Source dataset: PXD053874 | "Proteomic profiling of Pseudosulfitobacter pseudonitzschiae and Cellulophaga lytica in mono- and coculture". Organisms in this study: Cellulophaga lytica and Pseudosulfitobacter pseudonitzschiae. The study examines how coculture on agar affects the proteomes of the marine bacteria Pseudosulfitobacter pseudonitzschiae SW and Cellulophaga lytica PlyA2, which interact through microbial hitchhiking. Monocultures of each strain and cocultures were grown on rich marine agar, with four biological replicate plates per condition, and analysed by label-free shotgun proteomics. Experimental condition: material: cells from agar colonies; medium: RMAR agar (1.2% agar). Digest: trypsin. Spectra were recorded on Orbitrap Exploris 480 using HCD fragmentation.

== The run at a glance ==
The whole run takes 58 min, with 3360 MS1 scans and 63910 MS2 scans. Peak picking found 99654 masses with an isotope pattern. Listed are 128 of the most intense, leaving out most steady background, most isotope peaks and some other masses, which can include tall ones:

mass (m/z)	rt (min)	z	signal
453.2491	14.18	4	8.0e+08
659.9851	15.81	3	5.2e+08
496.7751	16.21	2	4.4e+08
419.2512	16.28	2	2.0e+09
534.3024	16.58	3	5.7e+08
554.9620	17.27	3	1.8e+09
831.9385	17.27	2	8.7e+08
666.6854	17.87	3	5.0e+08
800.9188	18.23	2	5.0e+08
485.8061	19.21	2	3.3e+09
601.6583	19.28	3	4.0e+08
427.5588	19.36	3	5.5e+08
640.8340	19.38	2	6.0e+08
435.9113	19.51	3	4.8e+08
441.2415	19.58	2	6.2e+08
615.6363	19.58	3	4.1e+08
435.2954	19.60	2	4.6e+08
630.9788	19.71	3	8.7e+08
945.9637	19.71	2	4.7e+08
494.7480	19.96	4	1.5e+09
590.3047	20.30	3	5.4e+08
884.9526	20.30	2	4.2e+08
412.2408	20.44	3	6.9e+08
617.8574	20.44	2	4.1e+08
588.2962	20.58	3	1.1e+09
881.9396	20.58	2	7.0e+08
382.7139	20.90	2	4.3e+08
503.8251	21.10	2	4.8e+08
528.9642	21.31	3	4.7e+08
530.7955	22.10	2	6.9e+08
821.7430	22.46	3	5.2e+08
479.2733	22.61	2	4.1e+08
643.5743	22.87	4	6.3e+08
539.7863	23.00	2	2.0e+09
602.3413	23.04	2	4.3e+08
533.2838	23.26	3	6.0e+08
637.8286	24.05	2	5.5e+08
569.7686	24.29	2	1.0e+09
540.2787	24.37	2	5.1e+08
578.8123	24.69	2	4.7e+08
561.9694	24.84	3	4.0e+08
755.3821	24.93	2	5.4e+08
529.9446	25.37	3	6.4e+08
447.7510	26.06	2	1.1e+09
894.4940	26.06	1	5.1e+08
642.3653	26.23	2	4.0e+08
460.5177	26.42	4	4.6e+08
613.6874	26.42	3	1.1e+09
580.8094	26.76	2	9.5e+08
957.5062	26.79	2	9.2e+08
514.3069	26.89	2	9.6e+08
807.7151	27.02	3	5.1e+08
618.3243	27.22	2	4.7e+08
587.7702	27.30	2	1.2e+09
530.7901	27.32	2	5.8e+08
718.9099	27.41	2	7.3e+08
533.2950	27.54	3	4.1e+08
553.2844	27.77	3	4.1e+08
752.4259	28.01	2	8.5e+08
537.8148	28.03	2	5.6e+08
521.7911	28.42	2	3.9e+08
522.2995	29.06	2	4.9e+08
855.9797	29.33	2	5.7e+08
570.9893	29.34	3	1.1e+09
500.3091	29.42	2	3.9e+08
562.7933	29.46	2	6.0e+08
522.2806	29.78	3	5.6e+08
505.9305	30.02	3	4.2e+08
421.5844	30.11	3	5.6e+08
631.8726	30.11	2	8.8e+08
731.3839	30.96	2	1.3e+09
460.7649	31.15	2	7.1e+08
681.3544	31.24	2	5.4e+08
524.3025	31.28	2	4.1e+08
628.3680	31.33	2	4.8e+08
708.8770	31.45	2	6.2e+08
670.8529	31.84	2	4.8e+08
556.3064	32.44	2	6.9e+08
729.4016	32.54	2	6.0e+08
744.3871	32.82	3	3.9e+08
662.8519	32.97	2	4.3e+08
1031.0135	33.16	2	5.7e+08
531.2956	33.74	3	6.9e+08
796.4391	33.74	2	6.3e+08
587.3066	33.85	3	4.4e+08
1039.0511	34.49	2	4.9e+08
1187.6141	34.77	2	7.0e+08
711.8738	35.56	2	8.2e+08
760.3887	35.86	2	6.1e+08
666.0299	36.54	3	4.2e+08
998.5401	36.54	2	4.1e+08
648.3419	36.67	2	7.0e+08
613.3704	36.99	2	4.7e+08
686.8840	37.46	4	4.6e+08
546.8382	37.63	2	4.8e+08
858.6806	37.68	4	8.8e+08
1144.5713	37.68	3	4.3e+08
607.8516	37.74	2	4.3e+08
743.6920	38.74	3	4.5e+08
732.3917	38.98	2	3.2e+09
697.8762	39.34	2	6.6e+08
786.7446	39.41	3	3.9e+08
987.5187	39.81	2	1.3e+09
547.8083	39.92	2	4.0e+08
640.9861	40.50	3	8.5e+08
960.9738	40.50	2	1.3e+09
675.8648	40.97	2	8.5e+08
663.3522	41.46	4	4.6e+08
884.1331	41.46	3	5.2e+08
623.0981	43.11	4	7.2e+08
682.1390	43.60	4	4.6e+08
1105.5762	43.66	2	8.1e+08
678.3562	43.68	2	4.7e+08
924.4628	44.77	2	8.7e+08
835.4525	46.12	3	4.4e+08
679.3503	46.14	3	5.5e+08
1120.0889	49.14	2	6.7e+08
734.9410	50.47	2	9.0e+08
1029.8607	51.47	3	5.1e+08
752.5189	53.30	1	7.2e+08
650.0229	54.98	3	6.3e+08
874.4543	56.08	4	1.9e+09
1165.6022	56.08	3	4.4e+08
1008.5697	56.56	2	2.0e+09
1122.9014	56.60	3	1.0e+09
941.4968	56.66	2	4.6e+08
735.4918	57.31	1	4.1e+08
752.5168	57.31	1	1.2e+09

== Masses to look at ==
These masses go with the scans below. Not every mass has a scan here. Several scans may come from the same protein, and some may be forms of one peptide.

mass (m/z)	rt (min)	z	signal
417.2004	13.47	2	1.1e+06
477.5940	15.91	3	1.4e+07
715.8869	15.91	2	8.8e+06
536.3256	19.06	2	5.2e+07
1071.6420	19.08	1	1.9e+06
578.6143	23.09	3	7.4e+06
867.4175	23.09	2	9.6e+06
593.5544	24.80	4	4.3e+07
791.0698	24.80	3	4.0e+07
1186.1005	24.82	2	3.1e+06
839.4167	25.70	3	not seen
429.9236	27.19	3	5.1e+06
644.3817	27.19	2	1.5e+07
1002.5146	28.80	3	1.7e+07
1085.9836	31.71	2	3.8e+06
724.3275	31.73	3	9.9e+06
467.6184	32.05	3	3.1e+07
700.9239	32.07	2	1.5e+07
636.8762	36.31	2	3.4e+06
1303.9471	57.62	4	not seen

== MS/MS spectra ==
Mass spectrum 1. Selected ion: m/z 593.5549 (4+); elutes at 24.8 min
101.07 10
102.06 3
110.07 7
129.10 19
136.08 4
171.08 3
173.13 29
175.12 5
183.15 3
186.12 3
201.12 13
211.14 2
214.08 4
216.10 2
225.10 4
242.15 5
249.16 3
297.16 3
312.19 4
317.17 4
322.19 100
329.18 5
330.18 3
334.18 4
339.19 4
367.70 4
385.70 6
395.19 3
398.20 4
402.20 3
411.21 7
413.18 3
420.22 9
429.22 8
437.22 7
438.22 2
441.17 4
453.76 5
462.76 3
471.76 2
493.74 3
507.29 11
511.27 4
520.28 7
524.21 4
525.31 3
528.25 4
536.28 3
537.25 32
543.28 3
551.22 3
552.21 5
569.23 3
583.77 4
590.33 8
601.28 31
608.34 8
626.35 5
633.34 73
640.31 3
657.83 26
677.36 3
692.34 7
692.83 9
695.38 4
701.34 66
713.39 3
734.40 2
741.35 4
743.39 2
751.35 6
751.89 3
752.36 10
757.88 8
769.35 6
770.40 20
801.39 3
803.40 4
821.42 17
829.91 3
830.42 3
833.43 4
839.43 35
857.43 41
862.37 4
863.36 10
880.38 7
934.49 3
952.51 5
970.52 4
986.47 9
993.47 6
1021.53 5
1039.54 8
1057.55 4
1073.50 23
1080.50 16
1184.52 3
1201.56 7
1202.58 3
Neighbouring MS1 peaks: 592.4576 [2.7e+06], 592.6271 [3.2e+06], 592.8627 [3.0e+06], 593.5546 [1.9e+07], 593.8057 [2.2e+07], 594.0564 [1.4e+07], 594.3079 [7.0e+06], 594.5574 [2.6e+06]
Fragment ions:
imm. Q: 101.07
a1: 102.06
imm. H: 110.07
int SI-28: 173.13
y1: 175.12
int PL-28: 183.15
int GK: 186.12
int SI: 201.12
int PL: 211.14
int QS: 216.10
int SH: 225.10
int LQ: 242.15
b3-18: 297.16
int PLT: 312.19
y5^2: 317.17
y2: 322.19
int SLQ: 329.18
b8^2: 385.70
b4-17: 395.19
b9-18^2: 420.22
b9^2: 429.22
y3: 437.22
y8^2: 493.74
b5-18: 507.29
b11-18^2: 520.28
b5: 525.31
y9-18^2: 528.25
y4: 536.28
y9^2: 537.25
int PLTSGS: 543.28
y10^2: 601.28
b6-18: 608.34
b6: 626.35
y5: 633.34
y11^2: 657.83
y12-18^2: 692.34
y12-17^2: 692.83
b7-18: 695.38
y12^2: 701.34
b7: 713.39
b15^2: 757.88
b8: 770.40
y15^2: 829.91
b9-18: 839.43
b9: 857.43
b10-18: 952.51
b10: 970.52
y8: 986.47
b11-18: 1039.54
b11: 1057.55
y9: 1073.50
y10-17: 1184.52
y10: 1201.56
Putative IDs: {"EGKPLTSGSISLQSESHPVDFR": "very high, 99%"}
From: 3-keto-alpha-glucoside-1,2-lyase/3-keto-2-hydroxy-glucal hydratase domain-containing protein (Celly_1915, F0RD37)

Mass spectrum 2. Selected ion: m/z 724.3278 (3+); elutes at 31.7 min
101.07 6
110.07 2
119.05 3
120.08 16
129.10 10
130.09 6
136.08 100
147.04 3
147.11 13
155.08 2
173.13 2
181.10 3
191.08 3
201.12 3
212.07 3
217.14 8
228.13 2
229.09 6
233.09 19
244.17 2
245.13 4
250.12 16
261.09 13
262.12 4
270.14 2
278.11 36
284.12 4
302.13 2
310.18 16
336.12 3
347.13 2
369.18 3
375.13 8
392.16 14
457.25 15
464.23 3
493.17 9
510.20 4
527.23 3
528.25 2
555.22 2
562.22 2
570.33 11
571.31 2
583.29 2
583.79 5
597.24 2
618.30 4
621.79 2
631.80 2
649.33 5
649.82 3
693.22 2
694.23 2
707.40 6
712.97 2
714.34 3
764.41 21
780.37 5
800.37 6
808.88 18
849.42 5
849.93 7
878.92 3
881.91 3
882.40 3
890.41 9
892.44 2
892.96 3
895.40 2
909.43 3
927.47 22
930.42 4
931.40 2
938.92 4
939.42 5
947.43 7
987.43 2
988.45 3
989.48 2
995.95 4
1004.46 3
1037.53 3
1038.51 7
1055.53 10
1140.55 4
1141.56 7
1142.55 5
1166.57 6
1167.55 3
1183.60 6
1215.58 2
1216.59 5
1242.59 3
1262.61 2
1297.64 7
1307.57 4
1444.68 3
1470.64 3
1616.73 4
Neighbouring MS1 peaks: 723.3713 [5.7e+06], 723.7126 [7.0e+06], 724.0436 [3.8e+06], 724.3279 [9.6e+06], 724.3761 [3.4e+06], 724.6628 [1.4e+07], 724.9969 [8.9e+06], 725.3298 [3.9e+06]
Fragment ions:
imm. Q: 101.07
imm. H: 110.07
imm. F: 120.08
y1-18: 129.10
y1-17: 130.09
imm. Y: 136.08
y1: 147.11
int NN: 229.09
a2: 250.12
b2-17: 261.09
int FN: 262.12
b2: 278.11
y2: 310.18
int YGD: 336.12
b3-17: 375.13
b3: 392.16
y3: 457.25
y7^2: 464.23
a4: 527.23
b4: 555.22
y4: 570.33
y9-17^2: 583.79
y10^2: 649.33
y11-17^2: 714.34
y6: 764.41
y12^2: 780.37
y13-17^2: 800.37
y13^2: 808.88
y14-17^2: 881.91
y14^2: 890.41
y7: 927.47
b15^2: 931.40
y15-17^2: 938.92
y15-17^2+i: 939.42
y15^2: 947.43
y16-17^2: 995.95
y16^2: 1004.46
y8-17: 1038.51
y8: 1055.53
y9-17: 1166.57
y9: 1183.60
y10: 1297.64
y13: 1616.73
Putative IDs: {"YNNYGDFNQQYGHLFYK": "very high, 99%"}
From: 3-keto-alpha-glucoside-1,2-lyase/3-keto-2-hydroxy-glucal hydratase domain-containing protein (Celly_1915, F0RD37)

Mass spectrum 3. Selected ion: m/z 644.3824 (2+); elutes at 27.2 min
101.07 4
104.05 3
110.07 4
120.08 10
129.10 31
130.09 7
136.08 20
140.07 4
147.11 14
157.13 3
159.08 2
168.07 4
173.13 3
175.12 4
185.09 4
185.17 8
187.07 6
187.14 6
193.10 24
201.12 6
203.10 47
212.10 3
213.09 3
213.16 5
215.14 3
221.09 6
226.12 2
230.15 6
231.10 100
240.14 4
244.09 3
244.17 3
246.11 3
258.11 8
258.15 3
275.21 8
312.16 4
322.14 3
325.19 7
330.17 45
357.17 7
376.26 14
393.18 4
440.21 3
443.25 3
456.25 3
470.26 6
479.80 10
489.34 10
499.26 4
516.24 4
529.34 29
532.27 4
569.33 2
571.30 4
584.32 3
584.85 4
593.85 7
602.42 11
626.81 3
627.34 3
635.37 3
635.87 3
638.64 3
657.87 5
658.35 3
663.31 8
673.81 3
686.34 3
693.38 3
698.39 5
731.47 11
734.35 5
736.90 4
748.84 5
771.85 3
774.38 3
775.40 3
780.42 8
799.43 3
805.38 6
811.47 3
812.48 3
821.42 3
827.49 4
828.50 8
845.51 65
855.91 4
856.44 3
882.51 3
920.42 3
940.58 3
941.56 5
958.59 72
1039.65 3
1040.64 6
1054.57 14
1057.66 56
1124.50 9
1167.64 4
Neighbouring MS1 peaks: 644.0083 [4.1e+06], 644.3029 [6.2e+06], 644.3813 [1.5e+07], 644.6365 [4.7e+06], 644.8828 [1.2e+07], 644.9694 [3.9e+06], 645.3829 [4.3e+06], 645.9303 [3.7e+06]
Fragment ions:
y1-18: 129.10
y1-17: 130.09
y1: 147.11
int VI-28: 185.17
int LT-28: 187.14
a2: 203.10
b2-18: 213.09
int VI: 213.16
int LT: 215.14
int TK: 230.15
b2: 231.10
int NE: 244.09
y2: 275.21
b3-18: 312.16
b3: 330.17
int INE: 357.17
y3: 376.26
b4: 443.25
int EVIN: 456.25
int INEL: 470.26
y8^2: 479.80
y4: 489.34
y9^2: 529.34
y10-18^2: 584.85
y10^2: 593.85
y5: 602.42
p-18^2: 635.37
p-18^2+i: 635.87
b6: 686.34
y6: 731.47
b7: 799.43
y7-18: 827.49
y7: 845.51
y8-18: 940.58
y8-17: 941.56
y8: 958.59
y9-18: 1039.65
y9-17: 1040.64
y9: 1057.66
Putative IDs: {"TEVINELLTKK": "very high, 99%"}
From: 3-keto-alpha-glucoside-1,2-lyase/3-keto-2-hydroxy-glucal hydratase domain-containing protein (Celly_1915, F0RD37)

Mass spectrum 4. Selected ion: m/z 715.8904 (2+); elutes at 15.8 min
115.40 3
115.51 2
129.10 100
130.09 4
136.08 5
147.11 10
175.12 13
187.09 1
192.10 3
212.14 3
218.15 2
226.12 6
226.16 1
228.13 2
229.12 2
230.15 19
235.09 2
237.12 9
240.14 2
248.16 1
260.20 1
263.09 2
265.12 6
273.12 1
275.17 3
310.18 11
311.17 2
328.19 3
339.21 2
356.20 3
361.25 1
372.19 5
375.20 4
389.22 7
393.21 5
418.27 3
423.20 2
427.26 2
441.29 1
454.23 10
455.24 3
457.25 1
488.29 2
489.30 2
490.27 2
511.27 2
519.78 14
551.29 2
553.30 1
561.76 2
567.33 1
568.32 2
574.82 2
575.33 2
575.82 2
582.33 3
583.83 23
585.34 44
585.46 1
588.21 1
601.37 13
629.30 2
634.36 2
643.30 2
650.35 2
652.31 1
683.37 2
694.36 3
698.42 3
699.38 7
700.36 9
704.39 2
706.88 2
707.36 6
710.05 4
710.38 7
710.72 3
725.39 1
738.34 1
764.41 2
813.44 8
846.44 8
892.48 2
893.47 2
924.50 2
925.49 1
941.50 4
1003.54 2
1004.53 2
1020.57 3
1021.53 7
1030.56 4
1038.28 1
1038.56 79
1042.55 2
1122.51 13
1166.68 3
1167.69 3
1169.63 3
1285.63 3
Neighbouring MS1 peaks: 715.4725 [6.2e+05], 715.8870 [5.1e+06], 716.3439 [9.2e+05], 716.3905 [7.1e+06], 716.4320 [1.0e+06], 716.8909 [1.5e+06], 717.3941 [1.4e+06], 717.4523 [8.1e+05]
Fragment ions:
y1-18: 129.10
y1-17: 130.09
imm. Y: 136.08
y1: 147.11
int TK-18: 212.14
y2: 218.15
int PQ: 226.12
int KP: 226.16
int LD: 229.12
int TK: 230.15
a2: 237.12
b2: 265.12
y3: 275.17
int PVN: 311.17
int PQL: 339.21
y4-17: 372.19
b3-18: 375.20
y4: 389.22
b3: 393.21
int PQLD: 454.23
y5: 488.29
b4: 490.27
y10-17^2: 511.27
y10^2: 519.78
y6-17: 568.32
y11-18^2: 574.82
y11-17^2: 575.33
y11^2: 583.83
y6: 585.34
y12^2: 634.36
int PQLDPV: 650.35
y7: 700.36
p-18^2: 706.88
p-17^2: 707.36
y8: 813.44
b7: 846.44
b8-18: 925.49
y9: 941.50
y10-18: 1020.57
y10-17: 1021.53
y10: 1038.56
b9: 1042.55
y11: 1166.68
y11+i: 1167.69
Putative IDs: {"YTKPQLDPVNGAK": "very high, 99%"}
From: 3-keto-alpha-glucoside-1,2-lyase/3-keto-2-hydroxy-glucal hydratase domain-containing protein (Celly_1915, F0RD37)

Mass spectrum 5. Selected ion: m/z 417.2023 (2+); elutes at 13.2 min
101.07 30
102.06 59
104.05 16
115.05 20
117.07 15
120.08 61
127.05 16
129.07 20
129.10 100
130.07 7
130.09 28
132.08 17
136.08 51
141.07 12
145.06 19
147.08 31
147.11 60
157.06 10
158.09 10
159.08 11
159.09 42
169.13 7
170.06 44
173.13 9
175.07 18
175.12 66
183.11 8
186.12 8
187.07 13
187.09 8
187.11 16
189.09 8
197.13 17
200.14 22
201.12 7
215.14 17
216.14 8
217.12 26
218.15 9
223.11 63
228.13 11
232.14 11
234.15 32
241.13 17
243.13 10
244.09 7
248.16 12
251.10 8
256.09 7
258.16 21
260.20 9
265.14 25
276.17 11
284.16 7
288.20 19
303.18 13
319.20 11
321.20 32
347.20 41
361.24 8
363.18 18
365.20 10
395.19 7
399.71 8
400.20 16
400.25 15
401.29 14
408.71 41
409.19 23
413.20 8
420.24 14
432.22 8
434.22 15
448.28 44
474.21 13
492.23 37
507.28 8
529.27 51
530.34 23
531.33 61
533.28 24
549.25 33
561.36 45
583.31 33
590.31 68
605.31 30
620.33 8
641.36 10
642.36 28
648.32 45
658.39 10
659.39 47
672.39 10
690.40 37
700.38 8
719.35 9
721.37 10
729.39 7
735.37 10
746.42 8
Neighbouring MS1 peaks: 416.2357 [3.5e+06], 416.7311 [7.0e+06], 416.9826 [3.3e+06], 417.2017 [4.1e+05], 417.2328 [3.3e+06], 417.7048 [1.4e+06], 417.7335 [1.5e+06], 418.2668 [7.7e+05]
Fragment ions:
imm. E: 102.06
b2: 115.05
y1-17: 158.09
imm. W: 159.09
y1: 175.12
b3: 244.09
y2: 276.17
y3: 347.20
y4: 533.28
y5: 590.31
y6: 719.35
Putative IDs: {"GGEGWATR": "high, 90%"}
From: 3-keto-alpha-glucoside-1,2-lyase/3-keto-2-hydroxy-glucal hydratase domain-containing protein (Celly_1915, F0RD37)

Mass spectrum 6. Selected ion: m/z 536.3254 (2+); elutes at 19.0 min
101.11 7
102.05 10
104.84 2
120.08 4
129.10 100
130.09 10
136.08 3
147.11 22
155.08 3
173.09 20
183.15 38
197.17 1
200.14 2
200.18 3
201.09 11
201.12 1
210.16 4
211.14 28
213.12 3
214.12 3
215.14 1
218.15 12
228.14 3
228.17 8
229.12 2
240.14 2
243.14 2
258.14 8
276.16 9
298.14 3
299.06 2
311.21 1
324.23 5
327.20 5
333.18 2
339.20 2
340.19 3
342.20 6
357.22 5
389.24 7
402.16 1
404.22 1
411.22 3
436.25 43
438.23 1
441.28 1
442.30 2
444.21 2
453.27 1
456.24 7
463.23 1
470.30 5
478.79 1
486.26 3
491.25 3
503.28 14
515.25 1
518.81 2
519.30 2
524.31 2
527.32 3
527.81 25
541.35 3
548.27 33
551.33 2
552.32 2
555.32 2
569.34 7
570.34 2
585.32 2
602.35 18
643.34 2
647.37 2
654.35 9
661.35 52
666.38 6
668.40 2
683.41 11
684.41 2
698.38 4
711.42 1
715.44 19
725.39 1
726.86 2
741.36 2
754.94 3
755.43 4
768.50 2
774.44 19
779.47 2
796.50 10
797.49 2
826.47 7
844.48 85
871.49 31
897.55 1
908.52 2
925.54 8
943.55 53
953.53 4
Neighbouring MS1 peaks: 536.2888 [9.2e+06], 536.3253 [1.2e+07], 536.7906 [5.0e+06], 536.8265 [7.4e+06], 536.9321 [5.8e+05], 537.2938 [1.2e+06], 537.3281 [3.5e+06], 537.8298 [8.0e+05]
Fragment ions:
a1: 101.11
imm. E: 102.05
y1-18: 129.10
y1-17: 130.09
y1: 147.11
int NL-28: 200.14
a2: 200.18
int VE-28: 201.12
b2-18: 210.16
b2-17: 211.14
int VN: 214.12
int EI-28: 215.14
int NL: 228.14
b2: 228.17
int VE: 229.12
int EI: 243.14
y2-18: 258.14
y2: 276.16
int IVN: 327.20
b3-18: 339.20
b3-17: 340.19
b6^2: 342.20
y3: 389.24
a4: 442.30
b4-17: 453.27
int EIVN: 456.24
b4: 470.30
y4-17: 486.26
y4: 503.28
p-18^2: 527.32
p-17^2: 527.81
y5-17: 585.32
y5: 602.35
b6-17: 666.38
b6: 683.41
y6: 715.44
a7: 768.50
b7-17: 779.47
b7: 796.50
y7-18: 826.47
y7: 844.48
a8: 897.55
b8-17: 908.52
b8: 925.54
y8: 943.55
Putative IDs: {"KVEIVNLEK": "very high, 99%"}
From: 3-keto-alpha-glucoside-1,2-lyase/3-keto-2-hydroxy-glucal hydratase domain-containing protein (Celly_1915, F0RD37)
Probably co-isolated: AEPLLGSADAK (2+), giving b2 201.09, y2 218.15, b3 298.14, y3 333.18, y4 404.22, b4 411.22, y5 491.25, b5 524.31, y6 548.27, y7 661.35, y8 774.44, y9 871.49

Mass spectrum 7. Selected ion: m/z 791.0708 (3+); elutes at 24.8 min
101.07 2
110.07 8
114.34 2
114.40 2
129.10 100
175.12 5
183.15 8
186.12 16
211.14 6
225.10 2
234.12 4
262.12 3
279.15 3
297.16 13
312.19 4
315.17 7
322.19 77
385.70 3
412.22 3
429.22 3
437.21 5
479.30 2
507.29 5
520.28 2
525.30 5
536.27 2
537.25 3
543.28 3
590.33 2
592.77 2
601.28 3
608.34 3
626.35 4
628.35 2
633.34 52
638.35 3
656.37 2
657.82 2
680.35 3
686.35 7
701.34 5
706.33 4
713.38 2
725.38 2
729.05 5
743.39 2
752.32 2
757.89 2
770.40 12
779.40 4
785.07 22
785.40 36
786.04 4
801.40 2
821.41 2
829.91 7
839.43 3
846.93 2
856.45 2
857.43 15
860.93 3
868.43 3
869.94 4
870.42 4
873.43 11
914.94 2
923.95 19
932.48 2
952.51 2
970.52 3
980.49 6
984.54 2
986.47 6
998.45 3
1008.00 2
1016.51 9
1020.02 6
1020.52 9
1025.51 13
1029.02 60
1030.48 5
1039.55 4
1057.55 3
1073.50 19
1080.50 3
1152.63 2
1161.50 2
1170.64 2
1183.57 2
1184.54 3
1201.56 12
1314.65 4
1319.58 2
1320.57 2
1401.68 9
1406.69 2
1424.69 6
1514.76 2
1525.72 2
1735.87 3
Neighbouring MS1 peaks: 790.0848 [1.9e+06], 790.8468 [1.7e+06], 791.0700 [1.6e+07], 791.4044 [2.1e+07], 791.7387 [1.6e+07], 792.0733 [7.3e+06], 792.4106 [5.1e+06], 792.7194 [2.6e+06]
Same neutral mass as scan 1, at another charge and at about the same time. Recurring here: scan 1's y8, y9, y9^2, y10, y10^2, y11^2, y12^2 and y15^2.
Fragment ions:
imm. Q: 101.07
imm. H: 110.07
y1: 175.12
int PL-28: 183.15
int GK: 186.12
int PL: 211.14
int SH: 225.10
b3-18: 297.16
int PLT: 312.19
b3: 315.17
y2: 322.19
b4: 412.22
b9^2: 429.22
y3: 437.21
b5-18: 507.29
b11-18^2: 520.28
b5: 525.30
y9^2: 537.25
int PLTSGS: 543.28
y10-17^2: 592.77
y10^2: 601.28
b6-18: 608.34
b6: 626.35
y5: 633.34
y11^2: 657.82
y19^3: 686.35
y12^2: 701.34
b7: 713.38
y20^3: 729.05
b15^2: 757.89
p-18^3: 785.07
p-17^3: 785.40
b16^2: 801.40
y15^2: 829.91
b9-18: 839.43
b9: 857.43
b17-18^2: 860.93
b17^2: 869.94
y16^2: 873.43
y17-18^2: 914.94
y17^2: 923.95
b10-18: 952.51
b10: 970.52
y18^2: 980.49
y8: 986.47
b20-18^2: 1016.51
y19-18^2: 1020.02
y19-17^2: 1020.52
b20^2: 1025.51
y19^2: 1029.02
b11-18: 1039.55
b11: 1057.55
y9: 1073.50
b12-18: 1152.63
b12: 1170.64
y10-17: 1184.54
y10: 1201.56
y11: 1314.65
y12: 1401.68
b15: 1514.76
Putative IDs: {"EGKPLTSGSISLQSESHPVDFR": "very high, 99%"}
From: 3-keto-alpha-glucoside-1,2-lyase/3-keto-2-hydroxy-glucal hydratase domain-containing protein (Celly_1915, F0RD37)

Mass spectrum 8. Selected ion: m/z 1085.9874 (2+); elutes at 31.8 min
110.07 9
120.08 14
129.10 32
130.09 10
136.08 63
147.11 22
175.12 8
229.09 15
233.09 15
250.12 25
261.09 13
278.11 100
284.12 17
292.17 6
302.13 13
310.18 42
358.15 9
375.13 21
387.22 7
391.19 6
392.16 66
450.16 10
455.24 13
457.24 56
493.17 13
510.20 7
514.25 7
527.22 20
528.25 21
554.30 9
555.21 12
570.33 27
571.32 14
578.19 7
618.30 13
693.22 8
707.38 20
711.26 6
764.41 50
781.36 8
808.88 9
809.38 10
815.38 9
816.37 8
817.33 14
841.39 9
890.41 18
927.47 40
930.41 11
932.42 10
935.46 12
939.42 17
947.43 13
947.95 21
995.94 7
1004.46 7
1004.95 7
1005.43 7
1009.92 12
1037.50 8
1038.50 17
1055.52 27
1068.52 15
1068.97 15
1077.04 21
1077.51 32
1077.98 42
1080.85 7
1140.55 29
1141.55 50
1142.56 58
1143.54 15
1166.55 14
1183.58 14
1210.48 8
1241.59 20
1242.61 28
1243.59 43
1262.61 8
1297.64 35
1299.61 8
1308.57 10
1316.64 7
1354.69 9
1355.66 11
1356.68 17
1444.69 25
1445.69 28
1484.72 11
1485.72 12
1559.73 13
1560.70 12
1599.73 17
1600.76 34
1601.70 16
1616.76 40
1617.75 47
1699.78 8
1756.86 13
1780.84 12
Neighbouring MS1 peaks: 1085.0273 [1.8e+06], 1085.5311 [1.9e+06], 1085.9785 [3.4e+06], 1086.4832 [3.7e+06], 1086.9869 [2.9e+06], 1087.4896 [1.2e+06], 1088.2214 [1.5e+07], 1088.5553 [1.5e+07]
The same neutral mass as scan 2, at another charge and at about the same time. Shared peaks include scan 2's y8, y9, y10, y13, y13^2, y14^2, y15^2 and y16^2.
Fragment ions:
imm. H: 110.07
imm. F: 120.08
y1-18: 129.10
y1-17: 130.09
imm. Y: 136.08
y1: 147.11
int NN: 229.09
a2: 250.12
b2-17: 261.09
b2: 278.11
y2-18: 292.17
y2: 310.18
int YGH: 358.15
b3-17: 375.13
b3: 392.16
int NYGD: 450.16
int GHLF: 455.24
y3: 457.24
a4: 527.22
b4: 555.21
y4: 570.33
y5: 707.38
y6: 764.41
y13^2: 808.88
y13^2+i: 809.38
y14^2: 890.41
y7: 927.47
y15^2: 947.43
y16-17^2: 995.94
y16^2: 1004.46
y8-17: 1038.50
y8: 1055.52
y9-17: 1166.55
y9: 1183.58
y10: 1297.64
y11: 1444.69
y11+i: 1445.69
y12: 1559.73
y13-17: 1599.73
y13: 1616.76
y13+i: 1617.75
Putative IDs: {"YNNYGDFNQQYGHLFYK": "very high, 99%"}
From: 3-keto-alpha-glucoside-1,2-lyase/3-keto-2-hydroxy-glucal hydratase domain-containing protein (Celly_1915, F0RD37)

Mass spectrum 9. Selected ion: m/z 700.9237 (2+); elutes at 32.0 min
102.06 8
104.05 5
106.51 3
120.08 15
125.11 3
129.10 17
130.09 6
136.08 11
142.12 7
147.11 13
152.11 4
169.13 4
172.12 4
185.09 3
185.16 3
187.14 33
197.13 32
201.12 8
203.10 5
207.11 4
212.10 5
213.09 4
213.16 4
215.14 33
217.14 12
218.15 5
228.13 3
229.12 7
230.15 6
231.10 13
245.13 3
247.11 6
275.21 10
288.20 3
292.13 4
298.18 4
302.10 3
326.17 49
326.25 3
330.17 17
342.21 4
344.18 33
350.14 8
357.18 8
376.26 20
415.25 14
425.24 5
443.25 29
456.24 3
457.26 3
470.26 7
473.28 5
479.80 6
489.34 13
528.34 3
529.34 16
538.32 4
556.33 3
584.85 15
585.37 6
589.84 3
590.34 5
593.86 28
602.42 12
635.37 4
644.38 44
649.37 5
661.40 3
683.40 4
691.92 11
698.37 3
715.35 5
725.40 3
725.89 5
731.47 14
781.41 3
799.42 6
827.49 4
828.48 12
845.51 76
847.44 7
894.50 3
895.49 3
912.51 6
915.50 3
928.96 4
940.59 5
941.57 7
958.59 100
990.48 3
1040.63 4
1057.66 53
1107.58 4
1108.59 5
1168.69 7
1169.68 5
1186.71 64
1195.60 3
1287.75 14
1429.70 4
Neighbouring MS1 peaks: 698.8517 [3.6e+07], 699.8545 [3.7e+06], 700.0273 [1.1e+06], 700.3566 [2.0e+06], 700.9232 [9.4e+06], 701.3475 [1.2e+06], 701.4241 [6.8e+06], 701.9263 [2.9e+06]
Compared with scan 3, this peptide measures about 113.08 Da heavier. Shared peaks include that scan's y5, y6, y7, y8, y8^2, y9, y9^2 and y10^2. Shifted by that mass: scan 3's b2 to 344.18 (b3 here), b3 to 443.25 (b4 here), b4 to 556.33 (b5 here), b6 to 799.42 (b7 here).
Fragment ions:
imm. E: 102.06
y1-18: 129.10
y1-17: 130.09
y1: 147.11
int VI-28: 185.16
a2: 187.14
b2-18: 197.13
int EV-28: 201.12
int TE-28: 203.10
int TE-18: 213.09
int VI: 213.16
b2: 215.14
int IN: 228.13
int EV: 229.12
int TK: 230.15
int TE: 231.10
y2: 275.21
b3-18: 326.17
int TEV: 330.17
b3: 344.18
int INE: 357.18
y3: 376.26
a4: 415.25
b4-18: 425.24
b4: 443.25
int EVIN: 456.24
int ELLT: 457.26
int INEL: 470.26
y8^2: 479.80
y4: 489.34
a5: 528.34
y9^2: 529.34
b5-18: 538.32
b5: 556.33
y10-18^2: 584.85
y10^2: 593.86
y5: 602.42
y11-18^2: 635.37
y11^2: 644.38
p-18^2: 691.92
y6: 731.47
b7-18: 781.41
b7: 799.42
y7-18: 827.49
y7-17: 828.48
y7: 845.51
b8-18: 894.50
y8-18: 940.59
y8-17: 941.57
y8: 958.59
y9-17: 1040.63
y9: 1057.66
y10-18: 1168.69
y10-17: 1169.68
y10: 1186.71
y11: 1287.75
Putative IDs: {"LTEVINELLTKK": "very high, 99%"}
From: 3-keto-alpha-glucoside-1,2-lyase/3-keto-2-hydroxy-glucal hydratase domain-containing protein (Celly_1915, F0RD37)

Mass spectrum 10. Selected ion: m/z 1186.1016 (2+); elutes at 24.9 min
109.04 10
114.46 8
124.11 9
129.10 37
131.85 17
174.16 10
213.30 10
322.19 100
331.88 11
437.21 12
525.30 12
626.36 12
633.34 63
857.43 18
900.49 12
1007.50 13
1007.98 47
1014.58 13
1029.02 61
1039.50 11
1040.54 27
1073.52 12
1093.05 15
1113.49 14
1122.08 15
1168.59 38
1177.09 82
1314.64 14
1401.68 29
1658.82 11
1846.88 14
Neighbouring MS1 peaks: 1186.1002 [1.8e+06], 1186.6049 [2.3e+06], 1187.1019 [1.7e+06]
Same neutral mass as scan 1, in a different charge state and at about the same time. Shared peaks include that scan's b5, b6, b9, y2, y3, y5 and y9.
Fragment ions:
y2: 322.19
y3: 437.21
b5: 525.30
b6: 626.36
y5: 633.34
b9: 857.43
y19^2: 1029.02
b11-17: 1040.54
y9: 1073.52
y20^2: 1093.05
p-18^2: 1177.09
y11: 1314.64
y12: 1401.68
y15: 1658.82
y17: 1846.88
Putative IDs: {"EGKPLTSGSISLQSESHPVDFR": "very high, 99%"}
From: 3-keto-alpha-glucoside-1,2-lyase/3-keto-2-hydroxy-glucal hydratase domain-containing protein (Celly_1915, F0RD37)

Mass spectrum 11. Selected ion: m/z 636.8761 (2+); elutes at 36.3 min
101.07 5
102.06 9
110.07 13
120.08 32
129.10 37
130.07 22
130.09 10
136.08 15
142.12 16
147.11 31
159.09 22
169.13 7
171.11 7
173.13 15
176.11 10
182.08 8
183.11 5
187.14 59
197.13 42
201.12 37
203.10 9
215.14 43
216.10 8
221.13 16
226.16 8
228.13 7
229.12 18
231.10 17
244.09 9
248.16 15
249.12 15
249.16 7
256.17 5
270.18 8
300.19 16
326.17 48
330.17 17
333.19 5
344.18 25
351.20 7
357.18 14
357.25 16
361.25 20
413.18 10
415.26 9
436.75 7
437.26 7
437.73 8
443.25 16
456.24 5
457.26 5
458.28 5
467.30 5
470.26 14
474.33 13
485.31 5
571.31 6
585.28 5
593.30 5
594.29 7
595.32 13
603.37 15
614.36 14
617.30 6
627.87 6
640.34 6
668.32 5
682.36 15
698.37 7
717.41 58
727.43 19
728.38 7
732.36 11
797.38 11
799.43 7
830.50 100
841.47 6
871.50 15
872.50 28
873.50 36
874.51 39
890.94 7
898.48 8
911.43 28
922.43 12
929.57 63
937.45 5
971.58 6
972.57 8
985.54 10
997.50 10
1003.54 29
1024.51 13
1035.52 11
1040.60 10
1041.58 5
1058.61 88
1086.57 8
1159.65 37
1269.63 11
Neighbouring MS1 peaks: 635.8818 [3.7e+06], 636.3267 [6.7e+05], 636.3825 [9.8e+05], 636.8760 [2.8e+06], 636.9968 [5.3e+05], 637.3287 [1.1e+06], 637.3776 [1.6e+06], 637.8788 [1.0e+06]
Against scan 9, the neutral mass is about 128.10 Da lighter. Shared peaks include scan 9's b2, b3, b4, b7 and y1. Moved by the same mass: that scan's y3 to 248.16 (y2 here), y4 to 361.25 (y3 here), y5 to 474.33 (y4 here), y6 to 603.37 (y5 here), y7 to 717.41 (y6 here).
Fragment ions:
imm. E: 102.06
y1-18: 129.10
y1-17: 130.09
y1: 147.11
a2: 187.14
b2-18: 197.13
int EV-28: 201.12
int TE-28: 203.10
b2: 215.14
int NE-28: 216.10
int IN: 228.13
int EV: 229.12
int TE: 231.10
int NE: 244.09
y2: 248.16
b3-18: 326.17
int TEV: 330.17
b3: 344.18
int INE: 357.18
y3: 361.25
a4: 415.26
b4: 443.25
int EVIN: 456.24
int INEL: 470.26
y4: 474.33
y5: 603.37
p-18^2: 627.87
y6: 717.41
b7: 799.43
y7: 830.50
y8: 929.57
y9-18: 1040.60
y9-17: 1041.58
y9: 1058.61
y10: 1159.65
Putative IDs: {"LTEVINELLTK": "very high, 99%"}
From: 3-keto-alpha-glucoside-1,2-lyase/3-keto-2-hydroxy-glucal hydratase domain-containing protein (Celly_1915, F0RD37)

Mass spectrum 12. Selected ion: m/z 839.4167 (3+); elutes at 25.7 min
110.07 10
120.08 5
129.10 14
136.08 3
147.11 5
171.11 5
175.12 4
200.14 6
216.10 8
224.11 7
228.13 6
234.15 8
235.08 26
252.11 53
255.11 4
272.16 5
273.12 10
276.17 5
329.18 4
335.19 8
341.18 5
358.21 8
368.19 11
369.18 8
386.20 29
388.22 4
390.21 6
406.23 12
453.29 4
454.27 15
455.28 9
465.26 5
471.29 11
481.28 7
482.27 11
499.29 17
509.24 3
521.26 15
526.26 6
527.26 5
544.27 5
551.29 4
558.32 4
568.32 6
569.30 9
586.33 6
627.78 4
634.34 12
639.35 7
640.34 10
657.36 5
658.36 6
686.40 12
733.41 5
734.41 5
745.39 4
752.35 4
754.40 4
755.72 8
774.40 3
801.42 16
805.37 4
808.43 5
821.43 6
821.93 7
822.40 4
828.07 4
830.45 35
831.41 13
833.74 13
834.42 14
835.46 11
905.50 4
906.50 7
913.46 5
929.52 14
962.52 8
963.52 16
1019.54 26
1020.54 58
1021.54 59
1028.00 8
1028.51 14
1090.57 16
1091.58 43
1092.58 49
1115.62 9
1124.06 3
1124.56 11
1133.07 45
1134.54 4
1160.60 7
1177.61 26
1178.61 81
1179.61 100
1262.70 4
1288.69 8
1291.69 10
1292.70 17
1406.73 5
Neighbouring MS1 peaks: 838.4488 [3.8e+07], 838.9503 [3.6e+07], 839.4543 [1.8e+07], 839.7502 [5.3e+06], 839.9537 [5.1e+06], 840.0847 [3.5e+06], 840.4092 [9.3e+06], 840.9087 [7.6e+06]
Fragment ions:
imm. H: 110.07
imm. F: 120.08
imm. Y: 136.08
y1: 175.12
a2: 224.11
b2-17: 235.08
b2: 252.11
y6-17^2: 335.19
y8^2: 465.26
y10^2: 558.32
b11^2: 627.78
y6: 686.40
y20^3: 755.72
y7: 801.42
b7: 805.37
p-17^3: 833.74
y16^2: 913.46
y8: 929.52
y18^2: 1028.00
y18^2+i: 1028.51
y10: 1115.62
y20-18^2: 1124.06
y20-17^2: 1124.56
y20^2: 1133.07
y11: 1262.70
Putative IDs: {"NHPLNDNYANTFSVKDGNIQVR": "high, 90%"}
From: 3-keto-alpha-glucoside-1,2-lyase/3-keto-2-hydroxy-glucal hydratase domain-containing protein (Celly_1915, F0RD37)

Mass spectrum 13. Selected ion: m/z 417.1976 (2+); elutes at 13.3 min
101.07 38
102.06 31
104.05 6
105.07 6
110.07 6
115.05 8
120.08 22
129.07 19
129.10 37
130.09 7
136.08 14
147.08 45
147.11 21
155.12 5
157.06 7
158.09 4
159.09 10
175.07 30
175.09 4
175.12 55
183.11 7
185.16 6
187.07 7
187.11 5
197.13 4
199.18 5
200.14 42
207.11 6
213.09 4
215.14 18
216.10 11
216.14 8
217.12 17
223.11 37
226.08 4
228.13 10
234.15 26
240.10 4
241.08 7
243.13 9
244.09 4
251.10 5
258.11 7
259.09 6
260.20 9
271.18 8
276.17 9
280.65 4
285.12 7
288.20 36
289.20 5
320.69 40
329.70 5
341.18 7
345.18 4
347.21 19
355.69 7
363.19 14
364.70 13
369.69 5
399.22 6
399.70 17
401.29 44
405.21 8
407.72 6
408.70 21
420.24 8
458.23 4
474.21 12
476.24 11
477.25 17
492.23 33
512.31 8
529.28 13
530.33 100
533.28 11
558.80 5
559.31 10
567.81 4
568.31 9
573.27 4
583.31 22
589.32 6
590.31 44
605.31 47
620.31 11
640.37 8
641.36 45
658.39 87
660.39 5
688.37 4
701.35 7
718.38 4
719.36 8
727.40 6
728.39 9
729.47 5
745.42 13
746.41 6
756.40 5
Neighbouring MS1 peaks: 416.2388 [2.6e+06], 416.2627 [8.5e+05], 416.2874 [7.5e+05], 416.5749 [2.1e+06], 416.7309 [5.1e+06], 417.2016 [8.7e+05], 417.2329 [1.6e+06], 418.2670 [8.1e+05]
The same precursor as scan 5 and at about the same time. Shared peaks include scan 5's b2, b3, y1, y2, y3, y4, y5 and y6.
Fragment ions:
imm. E: 102.06
b2: 115.05
y1-17: 158.09
imm. W: 159.09
y1: 175.12
a3: 216.10
b3-18: 226.08
b3: 244.09
y2: 276.17
y3: 347.21
y4: 533.28
y5: 590.31
y6: 719.36
Putative IDs: {"GGEGWATR": "high, 90%"}
From: 3-keto-alpha-glucoside-1,2-lyase/3-keto-2-hydroxy-glucal hydratase domain-containing protein (Celly_1915, F0RD37)
Probably co-isolated: SSQEILR (2+), giving b2 175.07, y2 288.20, y3 401.29, y4 530.33, y5 658.39, y6 745.42

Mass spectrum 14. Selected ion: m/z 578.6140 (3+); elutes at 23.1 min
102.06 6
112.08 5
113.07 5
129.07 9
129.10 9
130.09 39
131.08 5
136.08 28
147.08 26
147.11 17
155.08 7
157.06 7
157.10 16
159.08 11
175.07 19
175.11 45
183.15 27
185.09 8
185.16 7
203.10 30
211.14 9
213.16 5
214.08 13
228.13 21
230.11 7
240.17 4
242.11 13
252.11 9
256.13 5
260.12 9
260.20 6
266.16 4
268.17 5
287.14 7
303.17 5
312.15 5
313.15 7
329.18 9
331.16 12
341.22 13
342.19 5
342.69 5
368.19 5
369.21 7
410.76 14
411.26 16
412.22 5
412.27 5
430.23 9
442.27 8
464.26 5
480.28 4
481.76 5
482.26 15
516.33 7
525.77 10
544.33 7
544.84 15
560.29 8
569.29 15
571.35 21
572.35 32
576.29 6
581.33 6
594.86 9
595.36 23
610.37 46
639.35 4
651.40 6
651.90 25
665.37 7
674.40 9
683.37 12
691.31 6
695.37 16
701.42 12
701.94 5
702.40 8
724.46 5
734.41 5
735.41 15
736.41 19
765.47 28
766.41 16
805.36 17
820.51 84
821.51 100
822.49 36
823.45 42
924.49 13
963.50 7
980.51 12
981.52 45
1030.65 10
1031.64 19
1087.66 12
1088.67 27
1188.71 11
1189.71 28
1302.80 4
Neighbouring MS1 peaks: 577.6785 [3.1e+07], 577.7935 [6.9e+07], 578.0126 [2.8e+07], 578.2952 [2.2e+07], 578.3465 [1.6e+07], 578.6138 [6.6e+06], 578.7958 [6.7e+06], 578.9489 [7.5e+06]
Relative to scan 12, this peptide measures about 782.41 Da lighter. The peaks in common include that scan's b2 and b7. Shifted by that mass: that scan's y8 to 147.11 (y1 here).
Fragment ions:
y1-18: 129.10
y1-17: 130.09
imm. Y: 136.08
y1: 147.11
b2: 252.11
y4: 480.28
b5: 576.29
y5: 581.33
b6: 691.31
y6: 695.37
y7: 766.41
b7: 805.36
Putative IDs: {"NHPLNDNYANTFSVK": "high, 90%"}
From: 3-keto-alpha-glucoside-1,2-lyase/3-keto-2-hydroxy-glucal hydratase domain-containing protein (Celly_1915, F0RD37)
Probably co-isolated: TTGAVITGPIPLPTHKK (3+), giving b2 203.10, b3 260.12, b4 331.16, y3 412.27, b5 430.23, y5 610.37, y7 820.51, y9 1030.65, y10 1087.66, y11 1188.71

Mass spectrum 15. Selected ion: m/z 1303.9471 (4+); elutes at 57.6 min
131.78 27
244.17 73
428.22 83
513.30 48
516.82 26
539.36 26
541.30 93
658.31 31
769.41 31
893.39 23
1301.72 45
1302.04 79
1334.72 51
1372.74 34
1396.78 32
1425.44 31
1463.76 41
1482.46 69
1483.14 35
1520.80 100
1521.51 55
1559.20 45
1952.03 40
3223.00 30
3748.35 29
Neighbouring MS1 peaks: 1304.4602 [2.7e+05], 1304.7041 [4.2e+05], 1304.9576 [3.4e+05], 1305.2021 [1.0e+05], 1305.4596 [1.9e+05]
Fragment ions: no ion series assigned
Putative IDs: unknown

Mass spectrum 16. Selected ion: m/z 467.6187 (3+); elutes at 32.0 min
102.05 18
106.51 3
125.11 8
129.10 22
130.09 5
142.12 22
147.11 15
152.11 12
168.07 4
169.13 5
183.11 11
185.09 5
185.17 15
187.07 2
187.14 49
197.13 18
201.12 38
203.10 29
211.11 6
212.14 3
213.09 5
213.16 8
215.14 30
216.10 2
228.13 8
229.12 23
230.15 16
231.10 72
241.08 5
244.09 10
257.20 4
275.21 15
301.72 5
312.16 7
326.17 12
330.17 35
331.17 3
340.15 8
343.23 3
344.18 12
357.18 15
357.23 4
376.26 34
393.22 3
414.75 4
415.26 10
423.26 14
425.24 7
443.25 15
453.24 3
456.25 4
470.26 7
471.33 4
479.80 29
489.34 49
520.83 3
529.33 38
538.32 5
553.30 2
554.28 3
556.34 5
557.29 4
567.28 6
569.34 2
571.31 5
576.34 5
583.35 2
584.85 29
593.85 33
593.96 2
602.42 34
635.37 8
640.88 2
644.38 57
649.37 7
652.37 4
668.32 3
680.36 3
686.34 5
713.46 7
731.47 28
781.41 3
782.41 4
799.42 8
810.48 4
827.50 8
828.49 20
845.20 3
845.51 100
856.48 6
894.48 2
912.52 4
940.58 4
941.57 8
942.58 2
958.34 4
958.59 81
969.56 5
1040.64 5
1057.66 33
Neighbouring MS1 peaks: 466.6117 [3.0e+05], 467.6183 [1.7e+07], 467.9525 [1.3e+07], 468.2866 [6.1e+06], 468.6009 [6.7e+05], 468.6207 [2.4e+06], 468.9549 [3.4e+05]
Same neutral mass as scan 9, at another charge and at about the same time. The peaks in common include that scan's y6, y7, y8, y8^2, y9, y9^2, y10^2 and y11^2.
Fragment ions:
imm. E: 102.05
y1-18: 129.10
y1-17: 130.09
y1: 147.11
int VI-28: 185.17
a2: 187.14
b2-18: 197.13
int EV-28: 201.12
int TE-28: 203.10
int EV-18: 211.11
int TK-18: 212.14
int TE-18: 213.09
int VI: 213.16
b2: 215.14
int NE-28: 216.10
int IN: 228.13
int EV: 229.12
int TK: 230.15
int TE: 231.10
int NE: 244.09
y2-18: 257.20
y2: 275.21
y5^2: 301.72
int TEV-18: 312.16
b3-18: 326.17
int TEV: 330.17
int LTK: 343.23
b3: 344.18
int INE: 357.18
y6-18^2: 357.23
y3: 376.26
y7-17^2: 414.75
a4: 415.26
y7^2: 423.26
b4-18: 425.24
b4: 443.25
int EVIN: 456.25
int INEL: 470.26
y8^2: 479.80
y4: 489.34
y9-17^2: 520.83
y9^2: 529.33
b5-18: 538.32
b5: 556.34
y10-18^2: 584.85
y10^2: 593.85
y5: 602.42
y11-18^2: 635.37
y11^2: 644.38
b6-18: 652.37
y6-18: 713.46
y6: 731.47
b7-18: 781.41
b7: 799.42
y7-18: 827.50
y7-17: 828.49
y7: 845.51
y8-18: 940.58
y8-17: 941.57
y8: 958.59
y9-17: 1040.64
y9: 1057.66
Putative IDs: {"LTEVINELLTKK": "very high, 99%"}
From: 3-keto-alpha-glucoside-1,2-lyase/3-keto-2-hydroxy-glucal hydratase domain-containing protein (Celly_1915, F0RD37)

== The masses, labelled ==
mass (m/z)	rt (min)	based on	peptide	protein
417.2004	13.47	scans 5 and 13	GGEGWATR	3-keto-alpha-glucoside-1,2-lyase/3-keto-2-hydroxy-glucal hydratase domain-containing protein (F0RD37)
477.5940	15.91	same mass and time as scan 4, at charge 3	YTKPQLDPVNGAK	3-keto-alpha-glucoside-1,2-lyase/3-keto-2-hydroxy-glucal hydratase domain-containing protein (F0RD37)
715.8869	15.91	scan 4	YTKPQLDPVNGAK	3-keto-alpha-glucoside-1,2-lyase/3-keto-2-hydroxy-glucal hydratase domain-containing protein (F0RD37)
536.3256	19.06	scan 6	KVEIVNLEK	3-keto-alpha-glucoside-1,2-lyase/3-keto-2-hydroxy-glucal hydratase domain-containing protein (F0RD37)
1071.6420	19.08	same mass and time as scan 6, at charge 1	KVEIVNLEK	3-keto-alpha-glucoside-1,2-lyase/3-keto-2-hydroxy-glucal hydratase domain-containing protein (F0RD37)
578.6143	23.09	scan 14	NHPLNDNYANTFSVK	3-keto-alpha-glucoside-1,2-lyase/3-keto-2-hydroxy-glucal hydratase domain-containing protein (F0RD37)
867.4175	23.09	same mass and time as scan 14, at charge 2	NHPLNDNYANTFSVK	3-keto-alpha-glucoside-1,2-lyase/3-keto-2-hydroxy-glucal hydratase domain-containing protein (F0RD37)
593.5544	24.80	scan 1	EGKPLTSGSISLQSESHPVDFR	3-keto-alpha-glucoside-1,2-lyase/3-keto-2-hydroxy-glucal hydratase domain-containing protein (F0RD37)
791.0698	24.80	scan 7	EGKPLTSGSISLQSESHPVDFR	3-keto-alpha-glucoside-1,2-lyase/3-keto-2-hydroxy-glucal hydratase domain-containing protein (F0RD37)
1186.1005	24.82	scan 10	EGKPLTSGSISLQSESHPVDFR	3-keto-alpha-glucoside-1,2-lyase/3-keto-2-hydroxy-glucal hydratase domain-containing protein (F0RD37)
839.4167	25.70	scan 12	NHPLNDNYANTFSVKDGNIQVR	3-keto-alpha-glucoside-1,2-lyase/3-keto-2-hydroxy-glucal hydratase domain-containing protein (F0RD37)
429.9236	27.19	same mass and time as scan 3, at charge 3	TEVINELLTKK	3-keto-alpha-glucoside-1,2-lyase/3-keto-2-hydroxy-glucal hydratase domain-containing protein (F0RD37)
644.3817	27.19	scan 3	TEVINELLTKK	3-keto-alpha-glucoside-1,2-lyase/3-keto-2-hydroxy-glucal hydratase domain-containing protein (F0RD37)
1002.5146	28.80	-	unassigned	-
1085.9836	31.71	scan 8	YNNYGDFNQQYGHLFYK	3-keto-alpha-glucoside-1,2-lyase/3-keto-2-hydroxy-glucal hydratase domain-containing protein (F0RD37)
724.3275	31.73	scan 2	YNNYGDFNQQYGHLFYK	3-keto-alpha-glucoside-1,2-lyase/3-keto-2-hydroxy-glucal hydratase domain-containing protein (F0RD37)
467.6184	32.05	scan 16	LTEVINELLTKK	3-keto-alpha-glucoside-1,2-lyase/3-keto-2-hydroxy-glucal hydratase domain-containing protein (F0RD37)
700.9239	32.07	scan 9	LTEVINELLTKK	3-keto-alpha-glucoside-1,2-lyase/3-keto-2-hydroxy-glucal hydratase domain-containing protein (F0RD37)
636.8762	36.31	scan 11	LTEVINELLTK	3-keto-alpha-glucoside-1,2-lyase/3-keto-2-hydroxy-glucal hydratase domain-containing protein (F0RD37)
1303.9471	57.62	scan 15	unassigned	-

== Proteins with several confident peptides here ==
- Scans 1, 2, 3, 4, 5, 6, 7, 8, 9, 10, 11, 12, 13, 14 and 16: 10 peptides of 3-keto-alpha-glucoside-1,2-lyase/3-keto-2-hydroxy-glucal hydratase domain-containing protein (Celly_1915, F0RD37). These scans cover residues 46-84, 105-112, 210-253 and 261-272 of its 272 residues.